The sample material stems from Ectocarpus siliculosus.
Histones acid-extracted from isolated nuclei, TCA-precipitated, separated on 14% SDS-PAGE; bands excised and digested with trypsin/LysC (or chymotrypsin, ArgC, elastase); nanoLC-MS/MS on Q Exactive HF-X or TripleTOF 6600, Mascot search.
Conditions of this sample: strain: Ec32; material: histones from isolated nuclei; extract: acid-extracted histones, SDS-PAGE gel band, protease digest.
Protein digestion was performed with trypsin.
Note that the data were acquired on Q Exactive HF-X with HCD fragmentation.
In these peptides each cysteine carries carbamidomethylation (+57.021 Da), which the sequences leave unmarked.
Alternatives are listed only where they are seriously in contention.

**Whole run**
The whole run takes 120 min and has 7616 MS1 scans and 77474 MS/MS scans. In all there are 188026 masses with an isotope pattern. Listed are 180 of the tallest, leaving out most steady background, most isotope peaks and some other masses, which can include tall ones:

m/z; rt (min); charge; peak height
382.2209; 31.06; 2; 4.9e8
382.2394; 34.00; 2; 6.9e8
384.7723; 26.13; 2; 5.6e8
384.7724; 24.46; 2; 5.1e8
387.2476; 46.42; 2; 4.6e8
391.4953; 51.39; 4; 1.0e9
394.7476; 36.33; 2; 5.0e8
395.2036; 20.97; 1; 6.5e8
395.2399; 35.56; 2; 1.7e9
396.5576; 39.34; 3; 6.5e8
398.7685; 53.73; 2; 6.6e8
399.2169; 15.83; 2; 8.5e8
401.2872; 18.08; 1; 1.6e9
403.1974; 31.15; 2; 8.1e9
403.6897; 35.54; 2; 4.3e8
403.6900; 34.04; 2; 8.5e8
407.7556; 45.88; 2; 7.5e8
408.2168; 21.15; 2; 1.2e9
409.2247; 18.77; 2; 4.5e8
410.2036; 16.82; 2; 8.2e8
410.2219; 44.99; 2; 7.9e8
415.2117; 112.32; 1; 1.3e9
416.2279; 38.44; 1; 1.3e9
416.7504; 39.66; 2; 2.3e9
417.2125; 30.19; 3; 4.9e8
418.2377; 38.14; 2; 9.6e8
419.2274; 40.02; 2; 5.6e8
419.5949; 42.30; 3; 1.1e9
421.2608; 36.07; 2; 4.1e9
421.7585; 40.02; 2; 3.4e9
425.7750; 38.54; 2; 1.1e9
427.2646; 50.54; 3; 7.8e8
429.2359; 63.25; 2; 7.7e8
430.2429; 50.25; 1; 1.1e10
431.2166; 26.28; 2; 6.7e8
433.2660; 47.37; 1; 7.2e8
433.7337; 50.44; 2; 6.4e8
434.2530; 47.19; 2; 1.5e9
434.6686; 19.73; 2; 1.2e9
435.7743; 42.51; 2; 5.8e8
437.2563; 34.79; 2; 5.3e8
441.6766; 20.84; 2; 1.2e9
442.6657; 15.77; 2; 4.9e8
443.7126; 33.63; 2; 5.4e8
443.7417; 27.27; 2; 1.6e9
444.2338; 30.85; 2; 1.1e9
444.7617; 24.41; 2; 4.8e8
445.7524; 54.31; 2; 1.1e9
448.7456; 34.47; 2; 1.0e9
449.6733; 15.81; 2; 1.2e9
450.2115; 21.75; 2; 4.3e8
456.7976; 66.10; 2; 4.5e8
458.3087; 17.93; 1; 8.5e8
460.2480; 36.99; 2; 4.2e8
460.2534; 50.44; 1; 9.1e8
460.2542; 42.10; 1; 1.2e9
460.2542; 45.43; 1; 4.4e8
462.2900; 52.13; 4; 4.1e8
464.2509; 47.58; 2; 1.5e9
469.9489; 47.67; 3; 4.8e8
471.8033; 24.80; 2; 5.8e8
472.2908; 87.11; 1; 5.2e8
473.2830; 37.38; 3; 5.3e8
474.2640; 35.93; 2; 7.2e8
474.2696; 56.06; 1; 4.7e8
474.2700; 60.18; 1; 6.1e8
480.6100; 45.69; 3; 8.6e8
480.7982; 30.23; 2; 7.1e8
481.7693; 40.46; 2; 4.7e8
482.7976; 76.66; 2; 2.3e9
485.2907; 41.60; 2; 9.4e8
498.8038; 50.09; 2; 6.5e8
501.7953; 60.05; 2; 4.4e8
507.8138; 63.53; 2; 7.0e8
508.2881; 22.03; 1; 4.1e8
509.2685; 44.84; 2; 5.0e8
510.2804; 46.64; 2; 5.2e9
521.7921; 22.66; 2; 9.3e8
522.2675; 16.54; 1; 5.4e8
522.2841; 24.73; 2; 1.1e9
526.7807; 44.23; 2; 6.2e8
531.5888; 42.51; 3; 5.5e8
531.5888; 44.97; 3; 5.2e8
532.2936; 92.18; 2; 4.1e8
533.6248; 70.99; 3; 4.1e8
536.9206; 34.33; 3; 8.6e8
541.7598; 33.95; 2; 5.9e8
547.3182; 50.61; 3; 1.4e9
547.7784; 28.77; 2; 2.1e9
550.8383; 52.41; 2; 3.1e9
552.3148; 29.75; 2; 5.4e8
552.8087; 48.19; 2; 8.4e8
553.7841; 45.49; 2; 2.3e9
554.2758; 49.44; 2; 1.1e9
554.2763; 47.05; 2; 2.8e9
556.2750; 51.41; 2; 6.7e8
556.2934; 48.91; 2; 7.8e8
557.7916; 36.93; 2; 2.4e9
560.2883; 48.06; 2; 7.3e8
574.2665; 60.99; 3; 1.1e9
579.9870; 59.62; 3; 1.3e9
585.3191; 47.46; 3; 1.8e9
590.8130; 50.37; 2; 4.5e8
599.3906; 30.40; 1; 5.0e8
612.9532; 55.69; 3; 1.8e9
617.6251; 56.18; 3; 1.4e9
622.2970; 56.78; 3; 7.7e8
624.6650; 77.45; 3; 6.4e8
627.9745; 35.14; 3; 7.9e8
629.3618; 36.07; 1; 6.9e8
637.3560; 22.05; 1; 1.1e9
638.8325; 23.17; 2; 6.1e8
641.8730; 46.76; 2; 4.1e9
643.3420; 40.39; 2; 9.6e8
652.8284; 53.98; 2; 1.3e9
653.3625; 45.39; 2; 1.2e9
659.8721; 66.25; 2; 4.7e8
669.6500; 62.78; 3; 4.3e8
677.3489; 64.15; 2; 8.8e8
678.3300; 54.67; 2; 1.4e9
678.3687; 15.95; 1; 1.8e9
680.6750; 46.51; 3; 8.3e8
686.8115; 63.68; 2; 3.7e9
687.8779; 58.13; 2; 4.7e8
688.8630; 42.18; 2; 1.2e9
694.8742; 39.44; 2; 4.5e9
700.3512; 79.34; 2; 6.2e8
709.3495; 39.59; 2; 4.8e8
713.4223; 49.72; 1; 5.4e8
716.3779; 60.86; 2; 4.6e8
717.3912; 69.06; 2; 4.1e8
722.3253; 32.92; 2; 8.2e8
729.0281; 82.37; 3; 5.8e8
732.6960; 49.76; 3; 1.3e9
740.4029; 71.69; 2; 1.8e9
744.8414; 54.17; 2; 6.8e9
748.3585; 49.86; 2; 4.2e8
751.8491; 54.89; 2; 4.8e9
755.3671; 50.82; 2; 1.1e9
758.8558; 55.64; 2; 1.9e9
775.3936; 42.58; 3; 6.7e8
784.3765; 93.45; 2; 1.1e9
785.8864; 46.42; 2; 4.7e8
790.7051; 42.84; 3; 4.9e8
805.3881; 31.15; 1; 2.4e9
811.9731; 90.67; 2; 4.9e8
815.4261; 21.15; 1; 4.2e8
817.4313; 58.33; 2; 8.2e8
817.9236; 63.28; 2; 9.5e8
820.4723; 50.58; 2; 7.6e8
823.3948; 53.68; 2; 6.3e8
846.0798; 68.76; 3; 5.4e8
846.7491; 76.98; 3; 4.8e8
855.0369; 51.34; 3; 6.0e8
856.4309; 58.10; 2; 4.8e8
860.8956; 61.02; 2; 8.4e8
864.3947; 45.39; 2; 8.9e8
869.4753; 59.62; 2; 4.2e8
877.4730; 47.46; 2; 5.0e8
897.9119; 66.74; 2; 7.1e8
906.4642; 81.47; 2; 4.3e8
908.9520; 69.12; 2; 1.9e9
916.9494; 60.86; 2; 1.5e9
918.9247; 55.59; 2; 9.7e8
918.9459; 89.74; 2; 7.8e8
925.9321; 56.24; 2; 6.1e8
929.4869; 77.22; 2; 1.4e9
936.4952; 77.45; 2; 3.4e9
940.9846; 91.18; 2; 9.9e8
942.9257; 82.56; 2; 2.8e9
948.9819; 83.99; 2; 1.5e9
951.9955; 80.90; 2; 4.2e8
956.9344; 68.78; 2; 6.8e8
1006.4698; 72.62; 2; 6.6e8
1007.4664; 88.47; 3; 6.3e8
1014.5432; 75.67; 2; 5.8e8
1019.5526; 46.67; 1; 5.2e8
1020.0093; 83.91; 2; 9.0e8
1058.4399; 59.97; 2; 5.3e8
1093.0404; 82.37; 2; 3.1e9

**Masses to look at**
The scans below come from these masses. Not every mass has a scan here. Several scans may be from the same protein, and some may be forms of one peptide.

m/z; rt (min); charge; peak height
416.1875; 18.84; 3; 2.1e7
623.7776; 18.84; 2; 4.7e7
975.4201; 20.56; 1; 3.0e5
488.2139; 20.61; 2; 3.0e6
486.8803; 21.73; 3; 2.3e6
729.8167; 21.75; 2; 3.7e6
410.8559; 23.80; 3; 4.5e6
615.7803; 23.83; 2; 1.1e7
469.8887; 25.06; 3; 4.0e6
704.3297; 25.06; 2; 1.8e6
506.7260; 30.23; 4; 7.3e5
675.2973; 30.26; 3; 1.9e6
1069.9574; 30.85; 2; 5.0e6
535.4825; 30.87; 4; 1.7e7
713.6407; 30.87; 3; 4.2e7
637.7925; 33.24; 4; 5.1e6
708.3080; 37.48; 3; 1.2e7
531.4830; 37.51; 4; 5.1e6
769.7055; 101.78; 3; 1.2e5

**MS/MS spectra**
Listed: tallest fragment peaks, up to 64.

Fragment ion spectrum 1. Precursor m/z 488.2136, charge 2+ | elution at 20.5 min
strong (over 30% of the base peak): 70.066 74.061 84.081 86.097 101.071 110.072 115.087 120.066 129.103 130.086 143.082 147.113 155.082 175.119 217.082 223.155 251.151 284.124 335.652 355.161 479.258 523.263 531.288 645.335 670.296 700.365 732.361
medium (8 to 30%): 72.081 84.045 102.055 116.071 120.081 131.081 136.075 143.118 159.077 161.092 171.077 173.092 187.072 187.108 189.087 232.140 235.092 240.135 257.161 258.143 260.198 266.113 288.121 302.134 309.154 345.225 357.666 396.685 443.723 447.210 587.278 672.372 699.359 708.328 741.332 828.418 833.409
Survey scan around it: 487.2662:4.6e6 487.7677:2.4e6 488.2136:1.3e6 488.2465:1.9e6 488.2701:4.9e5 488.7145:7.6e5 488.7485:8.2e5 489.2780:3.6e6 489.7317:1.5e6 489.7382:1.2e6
Peak annotations:
120.066	y1 +T
235.092	y2 +D
251.151	b2 +HI
523.263	b6
670.296	b7 +M[+15.9949]
335.652	b7++
741.332	b8 +A
102.055	y1-H2O
217.082	y2-H2O
288.121	y3-H2O
223.155	a2
74.061	imm(T)
86.097	imm(L/I)
110.072	imm(H)
Best match: HIGTGGM[+15.9949]ADT (prob. 99%)
Protein: Uncharacterized protein (Esi_0048_0111, D7G2R0)

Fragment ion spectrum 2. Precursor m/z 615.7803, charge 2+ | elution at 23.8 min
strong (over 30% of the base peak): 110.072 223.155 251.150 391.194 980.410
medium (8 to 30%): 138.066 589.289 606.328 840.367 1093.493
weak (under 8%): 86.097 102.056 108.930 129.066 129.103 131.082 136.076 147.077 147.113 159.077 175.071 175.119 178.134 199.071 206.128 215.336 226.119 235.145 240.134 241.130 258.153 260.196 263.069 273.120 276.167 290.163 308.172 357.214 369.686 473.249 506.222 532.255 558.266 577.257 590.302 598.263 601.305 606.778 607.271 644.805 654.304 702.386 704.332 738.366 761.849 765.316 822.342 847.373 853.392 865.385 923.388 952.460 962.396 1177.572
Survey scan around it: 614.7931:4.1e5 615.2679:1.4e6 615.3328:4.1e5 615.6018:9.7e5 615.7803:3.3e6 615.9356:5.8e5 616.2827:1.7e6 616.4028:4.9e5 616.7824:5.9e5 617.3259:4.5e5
Peak annotations:
391.194	y3 +TRD
506.222	y4 +D
577.257	y5 +A
765.316	y7 +GM
822.342	y8 +G
923.388	y9 +T
980.410	y10 +G
1093.493	y11 +I
251.150	b2 +HI
308.172	b3 +G
654.304	b7
840.367	b9 +AD
273.120	y2-NH3
962.396	y10-H2O
290.163	b3-H2O
223.155	a2
606.778	precursor-H2O++
607.271	precursor-NH3++
131.082	internal GT-CO
159.077	internal GT
86.097	imm(L/I)
110.072	imm(H)
Best match: HIGTGGMADTRD (prob. 99%)
Protein: Uncharacterized protein (Esi_0048_0111, D7G2R0)

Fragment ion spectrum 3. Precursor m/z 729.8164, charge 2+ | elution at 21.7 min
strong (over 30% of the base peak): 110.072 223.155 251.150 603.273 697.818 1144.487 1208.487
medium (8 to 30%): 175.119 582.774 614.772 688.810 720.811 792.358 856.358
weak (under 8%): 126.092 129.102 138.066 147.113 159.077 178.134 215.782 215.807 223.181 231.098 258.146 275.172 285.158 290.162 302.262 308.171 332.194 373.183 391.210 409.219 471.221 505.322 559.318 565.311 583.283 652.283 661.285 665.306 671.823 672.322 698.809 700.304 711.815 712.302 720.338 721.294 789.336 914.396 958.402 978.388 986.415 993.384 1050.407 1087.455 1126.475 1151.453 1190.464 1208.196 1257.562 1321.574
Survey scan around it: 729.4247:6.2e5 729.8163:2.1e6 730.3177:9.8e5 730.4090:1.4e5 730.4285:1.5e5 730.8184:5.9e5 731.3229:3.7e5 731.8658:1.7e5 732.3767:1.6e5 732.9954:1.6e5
Relative to scan 2, the neutral mass is about 228.07 Da heavier. The peaks in common include that scan's b2 and b3. Shifted by that mass: that scan's y7 to 993.384 (y9 here), y8 to 1050.407 (y10 here), y9 to 1151.453 (y11 here), y10 to 1208.487 (y12 here), y11 to 1321.574 (y13 here).
Peak annotations:
231.098	y2 +PD
603.273	y5 +TRD
789.336	y7 +AD
993.384	y9 +GM[+15.9949]
1050.407	y10 +G
1151.453	y11 +T
1208.487	y12 +G
1321.574	y13 +I
661.285	y13++
251.150	b2 +HI
308.171	b3 +G
409.219	b4 +T
856.358	b9
614.772	b12++ +TRD
986.415	y10-CH4SO
1144.487	y12-CH4SO
1190.464	y12-H2O
1257.562	y13-CH4SO
290.162	b3-H2O
391.210	b4-H2O
652.283	b7-H2O
792.358	b9-CH4SO
223.155	a2
697.818	precursor-CH4SO++
720.811	precursor-H2O++
721.294	precursor-NH3++
159.077	internal GT
373.183	internal DTR
110.072	imm(H)
Best match: HIGTGGM[+15.9949]ADTRDPD (prob. 99%)
Protein: Uncharacterized protein (Esi_0048_0111, D7G2R0)

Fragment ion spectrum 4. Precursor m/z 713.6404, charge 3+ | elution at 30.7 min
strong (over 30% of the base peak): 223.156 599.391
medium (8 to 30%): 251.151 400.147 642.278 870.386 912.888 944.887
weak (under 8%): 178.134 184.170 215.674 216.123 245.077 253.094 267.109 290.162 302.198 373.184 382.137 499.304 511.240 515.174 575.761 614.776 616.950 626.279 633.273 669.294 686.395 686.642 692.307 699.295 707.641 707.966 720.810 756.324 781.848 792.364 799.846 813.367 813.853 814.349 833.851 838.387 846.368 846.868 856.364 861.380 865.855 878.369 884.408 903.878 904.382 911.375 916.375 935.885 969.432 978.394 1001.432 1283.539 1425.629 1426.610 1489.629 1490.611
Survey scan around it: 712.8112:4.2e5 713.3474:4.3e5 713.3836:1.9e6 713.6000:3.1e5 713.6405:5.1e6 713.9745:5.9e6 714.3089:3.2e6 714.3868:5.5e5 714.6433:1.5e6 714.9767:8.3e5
Compared with scan 3, this peptide measures about 680.28 Da heavier. Shared peaks include that scan's b2, b9 and b12++. Shifted by that mass, divided by the ion's charge: scan 3's y2 to 911.375 (y8 here), y5 to 1283.539 (y11 here), y13++ to 1001.432 (y19++ here).
Peak annotations:
400.147	y3 +HED
515.174	y4 +D
699.295	y6 +AL
911.375	y8 +PD
1283.539	y11 +TRD
642.278	y11++
865.855	y16++
916.375	y17++ +T
944.887	y18++ +G
1001.432	y19++ +I
251.151	b2 +HI
856.364	b9
614.776	b12++ +TRD
720.810	b14++ +PD
756.324	b15++ +A
870.386	b17++ +LD
245.077	y2-H2O
382.137	y3-H2O
633.273	y11-H2O++
833.851	y16-CH4SO++
912.888	y18-CH4SO++
935.885	y18-H2O++
969.432	y19-CH4SO++
290.162	b3-H2O
792.364	b9-CH4SO
861.380	b17-H2O++
223.156	a2
692.307	precursor-CH4SO+++
707.641	precursor-H2O+++
707.966	precursor-NH3+++
253.094	internal DH
267.109	internal HE
373.184	internal DTR
Best match: HIGTGGM[+15.9949]ADTRDPDALDHED (prob. 99%)
Protein: Uncharacterized protein (Esi_0048_0111, D7G2R0)

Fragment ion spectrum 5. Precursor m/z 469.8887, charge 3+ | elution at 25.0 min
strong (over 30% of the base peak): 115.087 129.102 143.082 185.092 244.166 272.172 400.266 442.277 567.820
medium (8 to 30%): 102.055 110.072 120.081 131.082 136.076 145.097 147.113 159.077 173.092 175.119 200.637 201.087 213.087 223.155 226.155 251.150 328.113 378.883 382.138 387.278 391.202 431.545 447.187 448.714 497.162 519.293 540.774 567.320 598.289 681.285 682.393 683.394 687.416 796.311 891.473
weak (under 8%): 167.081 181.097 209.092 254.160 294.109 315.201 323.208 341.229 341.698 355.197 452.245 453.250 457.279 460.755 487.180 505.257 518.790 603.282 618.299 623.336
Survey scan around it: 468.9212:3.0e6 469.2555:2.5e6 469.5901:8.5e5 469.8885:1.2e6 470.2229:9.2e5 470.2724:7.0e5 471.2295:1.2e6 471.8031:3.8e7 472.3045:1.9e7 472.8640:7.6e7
Peak annotations:
147.113	y1 +K
400.266	y3 +PR
200.637	y3++
391.202	y6++ +HED
448.714	y7++ +D
505.257	y8++ +L
540.774	y9++ +A
598.289	y10++ +D
431.545	y11+++ +P
213.087	b2 +DP
328.113	b3 +D
447.187	b8++
129.102	y1-H2O
185.092	a2
382.138	internal DHE
497.162	internal DHED
102.055	imm(E)
110.072	imm(H)
Best match: DPDALDHEDPRK (prob. 99%)
Protein: Uncharacterized protein (Esi_0048_0111, D7G2R0)

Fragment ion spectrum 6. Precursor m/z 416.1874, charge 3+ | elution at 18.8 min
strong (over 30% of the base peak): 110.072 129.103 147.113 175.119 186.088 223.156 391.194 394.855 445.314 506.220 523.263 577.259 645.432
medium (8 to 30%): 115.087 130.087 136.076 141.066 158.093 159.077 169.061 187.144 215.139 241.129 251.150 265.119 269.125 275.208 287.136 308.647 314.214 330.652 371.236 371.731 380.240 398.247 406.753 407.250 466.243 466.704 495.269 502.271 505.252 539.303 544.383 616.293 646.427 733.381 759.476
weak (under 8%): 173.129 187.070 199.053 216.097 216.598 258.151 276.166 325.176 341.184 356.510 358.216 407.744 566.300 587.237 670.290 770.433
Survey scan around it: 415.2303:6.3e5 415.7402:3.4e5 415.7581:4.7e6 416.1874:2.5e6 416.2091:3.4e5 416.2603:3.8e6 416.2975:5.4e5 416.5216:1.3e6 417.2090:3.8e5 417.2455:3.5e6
Relative to scan 2, the neutral mass is about 15.99 Da heavier. Shared peaks include scan 2's b2, y3, y4 and y5.
Peak annotations:
391.194	y3 +TRD
506.220	y4 +D
577.259	y5 +A
251.150	b2 +HI
466.243	b5 +GTG
523.263	b6 +G
505.252	b6-H2O
223.156	a2
495.269	a6
394.855	precursor-CH4SO+++
216.097	internal GTG
110.072	imm(H)
Best match: HIGTGGM[+15.9949]ADTRD (prob. 99%)
Protein: Uncharacterized protein (Esi_0048_0111, D7G2R0)

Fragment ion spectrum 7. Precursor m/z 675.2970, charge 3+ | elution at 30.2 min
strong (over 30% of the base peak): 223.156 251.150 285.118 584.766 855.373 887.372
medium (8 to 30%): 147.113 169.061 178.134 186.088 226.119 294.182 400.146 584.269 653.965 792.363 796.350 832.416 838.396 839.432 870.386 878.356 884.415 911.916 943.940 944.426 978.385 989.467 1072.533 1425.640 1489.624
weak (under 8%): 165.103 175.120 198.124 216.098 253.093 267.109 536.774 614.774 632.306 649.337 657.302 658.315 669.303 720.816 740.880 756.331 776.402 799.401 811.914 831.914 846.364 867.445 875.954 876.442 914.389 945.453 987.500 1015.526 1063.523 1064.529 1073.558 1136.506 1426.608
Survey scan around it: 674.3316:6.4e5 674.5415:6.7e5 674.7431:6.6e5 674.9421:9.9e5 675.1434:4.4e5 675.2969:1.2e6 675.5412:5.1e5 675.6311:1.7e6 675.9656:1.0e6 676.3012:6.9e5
Against scan 4, this peptide measures about 115.03 Da lighter. The peaks in common include scan 4's b2, b12++, b14++, b15++ and b17++. Shifted by that mass, divided by the ion's charge: scan 4's y3 to 285.118 (y2 here), y4 to 400.146 (y3 here), y6 to 584.269 (y5 here), y8 to 796.350 (y7 here), y11++ to 584.766 (y10++ here).
Peak annotations:
285.118	y2 +HE
400.146	y3 +D
584.269	y5 +AL
796.350	y7 +PD
584.766	y10++ +TRD
887.372	y17++
251.150	b2 +HI
614.774	b12++
720.816	b14++ +PD
756.331	b15++ +A
870.386	b17++ +LD
267.109	y2-H2O
855.373	y17-CH4SO++
792.363	b9-CH4SO
223.156	a2
653.965	precursor-CH4SO+++
216.098	internal GTG
253.093	internal DH
Best match: HIGTGGM[+15.9949]ADTRDPDALDHE (prob. 90%)
Protein: Uncharacterized protein (Esi_0048_0111, D7G2R0)

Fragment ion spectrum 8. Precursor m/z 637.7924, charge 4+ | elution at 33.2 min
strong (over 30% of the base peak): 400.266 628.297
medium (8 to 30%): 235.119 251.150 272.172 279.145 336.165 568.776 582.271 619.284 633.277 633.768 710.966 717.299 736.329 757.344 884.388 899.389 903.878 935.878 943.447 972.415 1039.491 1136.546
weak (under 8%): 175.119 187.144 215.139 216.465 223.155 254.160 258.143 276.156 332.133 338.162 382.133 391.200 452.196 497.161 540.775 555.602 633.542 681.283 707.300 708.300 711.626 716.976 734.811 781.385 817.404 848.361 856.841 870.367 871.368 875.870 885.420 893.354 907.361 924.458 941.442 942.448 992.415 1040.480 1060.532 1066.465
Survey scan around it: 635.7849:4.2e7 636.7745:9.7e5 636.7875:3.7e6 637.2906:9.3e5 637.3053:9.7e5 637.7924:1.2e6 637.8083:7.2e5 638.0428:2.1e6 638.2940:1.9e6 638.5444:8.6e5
Peak annotations: -
Best match: none found

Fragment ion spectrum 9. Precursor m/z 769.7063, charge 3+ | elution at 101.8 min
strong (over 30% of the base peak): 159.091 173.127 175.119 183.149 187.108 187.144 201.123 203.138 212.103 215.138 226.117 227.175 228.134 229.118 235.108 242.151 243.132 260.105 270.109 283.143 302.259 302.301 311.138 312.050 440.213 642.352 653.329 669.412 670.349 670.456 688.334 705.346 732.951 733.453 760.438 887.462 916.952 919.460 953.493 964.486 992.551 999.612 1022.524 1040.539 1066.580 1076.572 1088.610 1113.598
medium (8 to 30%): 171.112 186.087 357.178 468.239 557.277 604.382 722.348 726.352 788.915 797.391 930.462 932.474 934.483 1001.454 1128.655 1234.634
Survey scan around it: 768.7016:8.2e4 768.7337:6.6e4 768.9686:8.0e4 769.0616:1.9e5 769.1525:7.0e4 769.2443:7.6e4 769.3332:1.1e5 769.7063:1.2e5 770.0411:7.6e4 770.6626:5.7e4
Peak annotations: -
Best match: no peptide assigned

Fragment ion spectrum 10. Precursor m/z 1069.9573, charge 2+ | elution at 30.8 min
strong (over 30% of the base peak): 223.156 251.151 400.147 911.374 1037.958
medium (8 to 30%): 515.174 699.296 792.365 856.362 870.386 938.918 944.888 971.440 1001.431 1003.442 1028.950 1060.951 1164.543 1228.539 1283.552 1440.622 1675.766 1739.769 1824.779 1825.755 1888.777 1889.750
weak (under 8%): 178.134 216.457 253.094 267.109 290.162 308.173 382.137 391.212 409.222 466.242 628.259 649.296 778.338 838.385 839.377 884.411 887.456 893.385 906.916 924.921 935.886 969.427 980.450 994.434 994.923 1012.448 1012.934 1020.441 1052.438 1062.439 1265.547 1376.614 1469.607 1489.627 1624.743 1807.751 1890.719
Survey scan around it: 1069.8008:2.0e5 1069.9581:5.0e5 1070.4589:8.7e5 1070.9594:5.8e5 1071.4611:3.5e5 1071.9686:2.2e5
The same neutral mass as scan 4, at another charge and at about the same time. Recurring here: that scan's b17++, y3, y4, y6, y8, y11, y18++ and y19++.
Peak annotations:
400.147	y3 +HED
515.174	y4 +D
628.259	y5 +L
699.296	y6 +A
911.374	y8 +PD
1283.552	y11 +TRD
1469.607	y13 +AD
1888.777	y18
944.888	y18++
1001.431	y19++ +I
251.151	b2 +HI
308.173	b3 +G
409.222	b4 +T
466.242	b5 +G
856.362	b9
1228.539	b12 +TRD
1440.622	b14 +PD
1624.743	b16 +AL
1739.769	b17 +D
870.386	b17++
938.918	b18++ +H
1003.442	b19++ +E
382.137	y3-H2O
1265.547	y11-H2O
935.886	y18-H2O++
969.427	y19-CH4SO++
290.162	b3-H2O
391.212	b4-H2O
792.365	b9-CH4SO
1164.543	b12-CH4SO
1376.614	b14-CH4SO
1675.766	b17-CH4SO
994.434	b19-H2O++
994.923	b19-NH3++
223.156	a2
1037.958	precursor-CH4SO++
1060.951	precursor-H2O++
253.094	internal DH
267.109	internal HE
649.296	internal PDALDH
Best match: HIGTGGM[+15.9949]ADTRDPDALDHED (prob. 99%)
Protein: Uncharacterized protein (Esi_0048_0111, D7G2R0)

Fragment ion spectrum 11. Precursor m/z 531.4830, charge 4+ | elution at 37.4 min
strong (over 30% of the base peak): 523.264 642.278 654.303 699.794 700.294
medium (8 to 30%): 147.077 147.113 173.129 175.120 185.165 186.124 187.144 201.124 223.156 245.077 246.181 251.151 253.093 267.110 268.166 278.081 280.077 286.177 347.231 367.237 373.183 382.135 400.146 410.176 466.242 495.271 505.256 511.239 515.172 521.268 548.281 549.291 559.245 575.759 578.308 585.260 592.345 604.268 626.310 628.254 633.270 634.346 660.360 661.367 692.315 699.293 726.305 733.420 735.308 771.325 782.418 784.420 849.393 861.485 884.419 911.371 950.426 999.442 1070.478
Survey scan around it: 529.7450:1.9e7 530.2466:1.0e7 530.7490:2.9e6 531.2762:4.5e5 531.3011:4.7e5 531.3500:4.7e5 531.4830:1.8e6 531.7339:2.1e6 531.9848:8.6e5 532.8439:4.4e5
Relative to scan 4, the neutral mass is about 16.00 Da lighter. The peaks in common include scan 4's b2, y3, y4, y6, y8 and y11++.
Peak annotations:
400.146	y3 +HED
515.172	y4 +D
628.254	y5 +L
699.293	y6 +A
911.371	y8 +PD
642.278	y11++ +TRD
699.794	y12++ +D
735.308	y13++ +A
251.151	b2 +HI
466.242	b5 +GTG
523.264	b6 +G
654.303	b7 +M
245.077	y2-H2O
382.135	y3-H2O
633.270	y11-H2O++
726.305	y13-H2O++
505.256	b6-H2O
223.156	a2
495.271	a6
626.310	a7
253.093	internal DH
267.110	internal HE
373.183	internal DTR
700.294	y12++ iso1
Best match: HIGTGGMADTRDPDALDHED (prob. 99%)
Protein: Uncharacterized protein (Esi_0048_0111, D7G2R0)

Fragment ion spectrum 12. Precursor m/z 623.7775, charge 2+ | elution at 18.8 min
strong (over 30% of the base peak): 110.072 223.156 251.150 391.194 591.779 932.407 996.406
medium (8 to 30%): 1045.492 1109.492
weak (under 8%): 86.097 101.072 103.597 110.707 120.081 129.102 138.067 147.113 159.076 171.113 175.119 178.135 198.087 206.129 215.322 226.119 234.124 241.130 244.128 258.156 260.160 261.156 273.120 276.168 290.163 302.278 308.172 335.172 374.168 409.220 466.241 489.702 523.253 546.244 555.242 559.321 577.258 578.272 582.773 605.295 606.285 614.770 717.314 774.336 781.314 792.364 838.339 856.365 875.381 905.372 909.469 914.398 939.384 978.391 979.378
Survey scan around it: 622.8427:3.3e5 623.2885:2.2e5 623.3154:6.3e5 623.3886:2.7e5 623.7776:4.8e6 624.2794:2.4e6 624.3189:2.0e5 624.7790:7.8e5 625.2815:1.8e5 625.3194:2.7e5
The same neutral mass as scan 6, at another charge and at about the same time. Shared peaks include scan 6's b2, b5, y3 and y5.
Peak annotations:
391.194	y3 +TRD
577.258	y5 +AD
781.314	y7 +GM[+15.9949]
838.339	y8 +G
939.384	y9 +T
996.406	y10 +G
1109.492	y11 +I
251.150	b2 +HI
308.172	b3 +G
409.220	b4 +T
466.241	b5 +G
856.365	b9
273.120	y2-NH3
374.168	y3-NH3
717.314	y7-CH4SO
774.336	y8-CH4SO
875.381	y9-CH4SO
932.407	y10-CH4SO
978.391	y10-H2O
979.378	y10-NH3
489.702	y10-H2O++
1045.492	y11-CH4SO
546.244	y11-H2O++
290.163	b3-H2O
792.364	b9-CH4SO
223.156	a2
591.779	precursor-CH4SO++
614.770	precursor-H2O++
159.076	internal GT
171.113	internal IG
258.156	internal TR
86.097	imm(L/I)
110.072	imm(H)
Best match: HIGTGGM[+15.9949]ADTRD (prob. 99%)
Protein: Uncharacterized protein (Esi_0048_0111, D7G2R0)

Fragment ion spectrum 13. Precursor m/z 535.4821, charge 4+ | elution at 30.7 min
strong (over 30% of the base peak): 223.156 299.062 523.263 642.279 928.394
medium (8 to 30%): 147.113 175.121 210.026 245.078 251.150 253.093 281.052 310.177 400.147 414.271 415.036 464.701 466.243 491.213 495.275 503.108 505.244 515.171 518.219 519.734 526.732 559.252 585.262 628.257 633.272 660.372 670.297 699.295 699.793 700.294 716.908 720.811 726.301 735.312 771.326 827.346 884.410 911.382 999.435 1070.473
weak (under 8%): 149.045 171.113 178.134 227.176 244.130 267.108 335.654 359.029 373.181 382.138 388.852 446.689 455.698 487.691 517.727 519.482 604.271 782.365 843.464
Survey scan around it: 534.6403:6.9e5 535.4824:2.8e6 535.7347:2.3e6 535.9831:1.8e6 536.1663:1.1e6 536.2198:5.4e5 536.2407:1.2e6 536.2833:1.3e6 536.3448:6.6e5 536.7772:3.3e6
Same neutral mass as scan 4, in a different charge state and at about the same time. The peaks in common include scan 4's b2, b14++, y3, y4, y6, y8 and y11++.
Peak annotations:
400.147	y3 +HED
515.171	y4 +D
628.257	y5 +L
699.295	y6 +A
911.382	y8 +PD
642.279	y11++ +TRD
699.793	y12++ +D
735.312	y13++ +A
251.150	b2 +HI
466.243	b5 +GTG
523.263	b6 +G
670.297	b7 +M[+15.9949]
335.654	b7++
720.811	b14++
245.078	y2-H2O
382.138	y3-H2O
633.272	y11-H2O++
726.301	y13-H2O++
223.156	a2
519.482	precursor-CH4SO++++
171.113	internal IG
253.093	internal DH
267.108	internal HE
373.181	internal DTR
519.734	precursor-CH4SO++++ iso1
700.294	y12++ iso1
Best match: HIGTGGM[+15.9949]ADTRDPDALDHED (prob. 99%)
Protein: Uncharacterized protein (Esi_0048_0111, D7G2R0)

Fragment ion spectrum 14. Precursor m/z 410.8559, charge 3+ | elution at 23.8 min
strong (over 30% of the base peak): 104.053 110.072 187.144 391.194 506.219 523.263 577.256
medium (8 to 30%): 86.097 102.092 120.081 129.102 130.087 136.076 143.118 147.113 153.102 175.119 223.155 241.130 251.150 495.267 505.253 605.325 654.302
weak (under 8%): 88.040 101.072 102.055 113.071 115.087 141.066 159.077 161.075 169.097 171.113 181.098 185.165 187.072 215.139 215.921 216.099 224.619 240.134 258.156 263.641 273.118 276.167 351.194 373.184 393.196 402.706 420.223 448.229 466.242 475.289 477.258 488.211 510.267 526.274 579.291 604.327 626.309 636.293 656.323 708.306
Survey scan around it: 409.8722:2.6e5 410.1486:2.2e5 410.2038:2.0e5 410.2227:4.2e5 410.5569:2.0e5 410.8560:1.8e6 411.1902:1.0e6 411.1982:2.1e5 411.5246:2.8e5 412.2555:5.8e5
The same neutral mass as scan 2, at another charge and at about the same time. The peaks in common include scan 2's b2, b7, y3, y4 and y5.
Peak annotations:
391.194	y3 +TRD
506.219	y4 +D
577.256	y5 +A
708.306	y6 +M
251.150	b2 +HI
466.242	b5 +GTG
523.263	b6 +G
654.302	b7 +M
273.118	y2-NH3
373.184	y3-H2O
488.211	y4-H2O
448.229	b5-H2O
224.619	b5-H2O++
505.253	b6-H2O
636.293	b7-H2O
223.155	a2
495.267	a6
626.309	a7
141.066	internal GT-H2O
143.118	internal IG-CO
159.077	internal GT
171.113	internal IG
187.072	internal AD
216.099	internal GTG
258.156	internal TR
86.097	imm(L/I)
88.040	imm(D)
104.053	imm(M)
110.072	imm(H)
Best match: HIGTGGMADTRD (prob. 99%)
Protein: Uncharacterized protein (Esi_0048_0111, D7G2R0)

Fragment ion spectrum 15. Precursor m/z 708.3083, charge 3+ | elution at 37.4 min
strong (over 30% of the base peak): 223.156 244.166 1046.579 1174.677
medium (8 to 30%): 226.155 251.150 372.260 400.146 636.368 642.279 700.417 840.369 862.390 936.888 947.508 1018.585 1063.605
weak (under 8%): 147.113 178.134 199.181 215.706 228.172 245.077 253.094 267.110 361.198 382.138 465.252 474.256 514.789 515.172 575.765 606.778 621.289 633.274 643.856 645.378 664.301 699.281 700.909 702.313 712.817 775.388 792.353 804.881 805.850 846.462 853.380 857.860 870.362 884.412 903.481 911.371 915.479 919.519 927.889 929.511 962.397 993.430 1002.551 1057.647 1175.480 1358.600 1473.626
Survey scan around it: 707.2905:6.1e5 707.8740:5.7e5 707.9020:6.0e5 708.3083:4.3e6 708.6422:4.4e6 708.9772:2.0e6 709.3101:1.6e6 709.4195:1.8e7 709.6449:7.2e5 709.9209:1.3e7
Same neutral mass as scan 11, at another charge and at about the same time. The peaks in common include that scan's b2, y3, y4, y8 and y11++.
Peak annotations:
400.146	y3 +HED
515.172	y4 +D
911.371	y8
642.279	y11++ +TRD
857.860	y16++
936.888	y18++ +GT
993.430	y19++ +I
251.150	b2 +HI
840.369	b9
606.778	b12++ +TRD
712.817	b14++ +PD
804.881	b16++ +AL
862.390	b17++ +D
245.077	y2-H2O
382.138	y3-H2O
633.274	y11-H2O++
927.889	y18-H2O++
853.380	b17-H2O++
223.156	a2
702.313	precursor-H2O+++
Best match: HIGTGGMADTRDPDALDHED (prob. 90%)
Protein: Uncharacterized protein (Esi_0048_0111, D7G2R0)

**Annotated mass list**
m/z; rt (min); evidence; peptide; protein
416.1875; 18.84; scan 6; HIGTGGM[+15.9949]ADTRD; Uncharacterized protein (D7G2R0)
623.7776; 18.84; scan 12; HIGTGGM[+15.9949]ADTRD; Uncharacterized protein (D7G2R0)
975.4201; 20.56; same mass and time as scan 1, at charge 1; HIGTGGM[+15.9949]ADT; Uncharacterized protein (D7G2R0)
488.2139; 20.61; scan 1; HIGTGGM[+15.9949]ADT; Uncharacterized protein (D7G2R0)
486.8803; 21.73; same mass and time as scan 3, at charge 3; HIGTGGM[+15.9949]ADTRDPD; Uncharacterized protein (D7G2R0)
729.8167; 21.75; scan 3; HIGTGGM[+15.9949]ADTRDPD; Uncharacterized protein (D7G2R0)
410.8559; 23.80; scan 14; HIGTGGMADTRD; Uncharacterized protein (D7G2R0)
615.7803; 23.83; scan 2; HIGTGGMADTRD; Uncharacterized protein (D7G2R0)
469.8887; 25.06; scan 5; DPDALDHEDPRK; Uncharacterized protein (D7G2R0)
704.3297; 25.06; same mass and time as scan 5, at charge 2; DPDALDHEDPRK; Uncharacterized protein (D7G2R0)
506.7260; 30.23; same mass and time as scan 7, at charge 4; HIGTGGM[+15.9949]ADTRDPDALDHE; Uncharacterized protein (D7G2R0)
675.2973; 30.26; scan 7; HIGTGGM[+15.9949]ADTRDPDALDHE; Uncharacterized protein (D7G2R0)
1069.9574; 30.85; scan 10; HIGTGGM[+15.9949]ADTRDPDALDHED; Uncharacterized protein (D7G2R0)
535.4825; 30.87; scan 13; HIGTGGM[+15.9949]ADTRDPDALDHED; Uncharacterized protein (D7G2R0)
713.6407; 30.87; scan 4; HIGTGGM[+15.9949]ADTRDPDALDHED; Uncharacterized protein (D7G2R0)
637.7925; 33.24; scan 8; not assigned; -
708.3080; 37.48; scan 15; HIGTGGMADTRDPDALDHED; Uncharacterized protein (D7G2R0)
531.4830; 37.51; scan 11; HIGTGGMADTRDPDALDHED; Uncharacterized protein (D7G2R0)
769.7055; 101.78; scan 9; not assigned; -

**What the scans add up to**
- Scans 1, 2, 3, 4, 5, 6, 7, 10, 11, 12, 13, 14 and 15: 6 peptides of Uncharacterized protein (Esi_0048_0111, D7G2R0). These scans cover residues 375-397 of its 414 residues.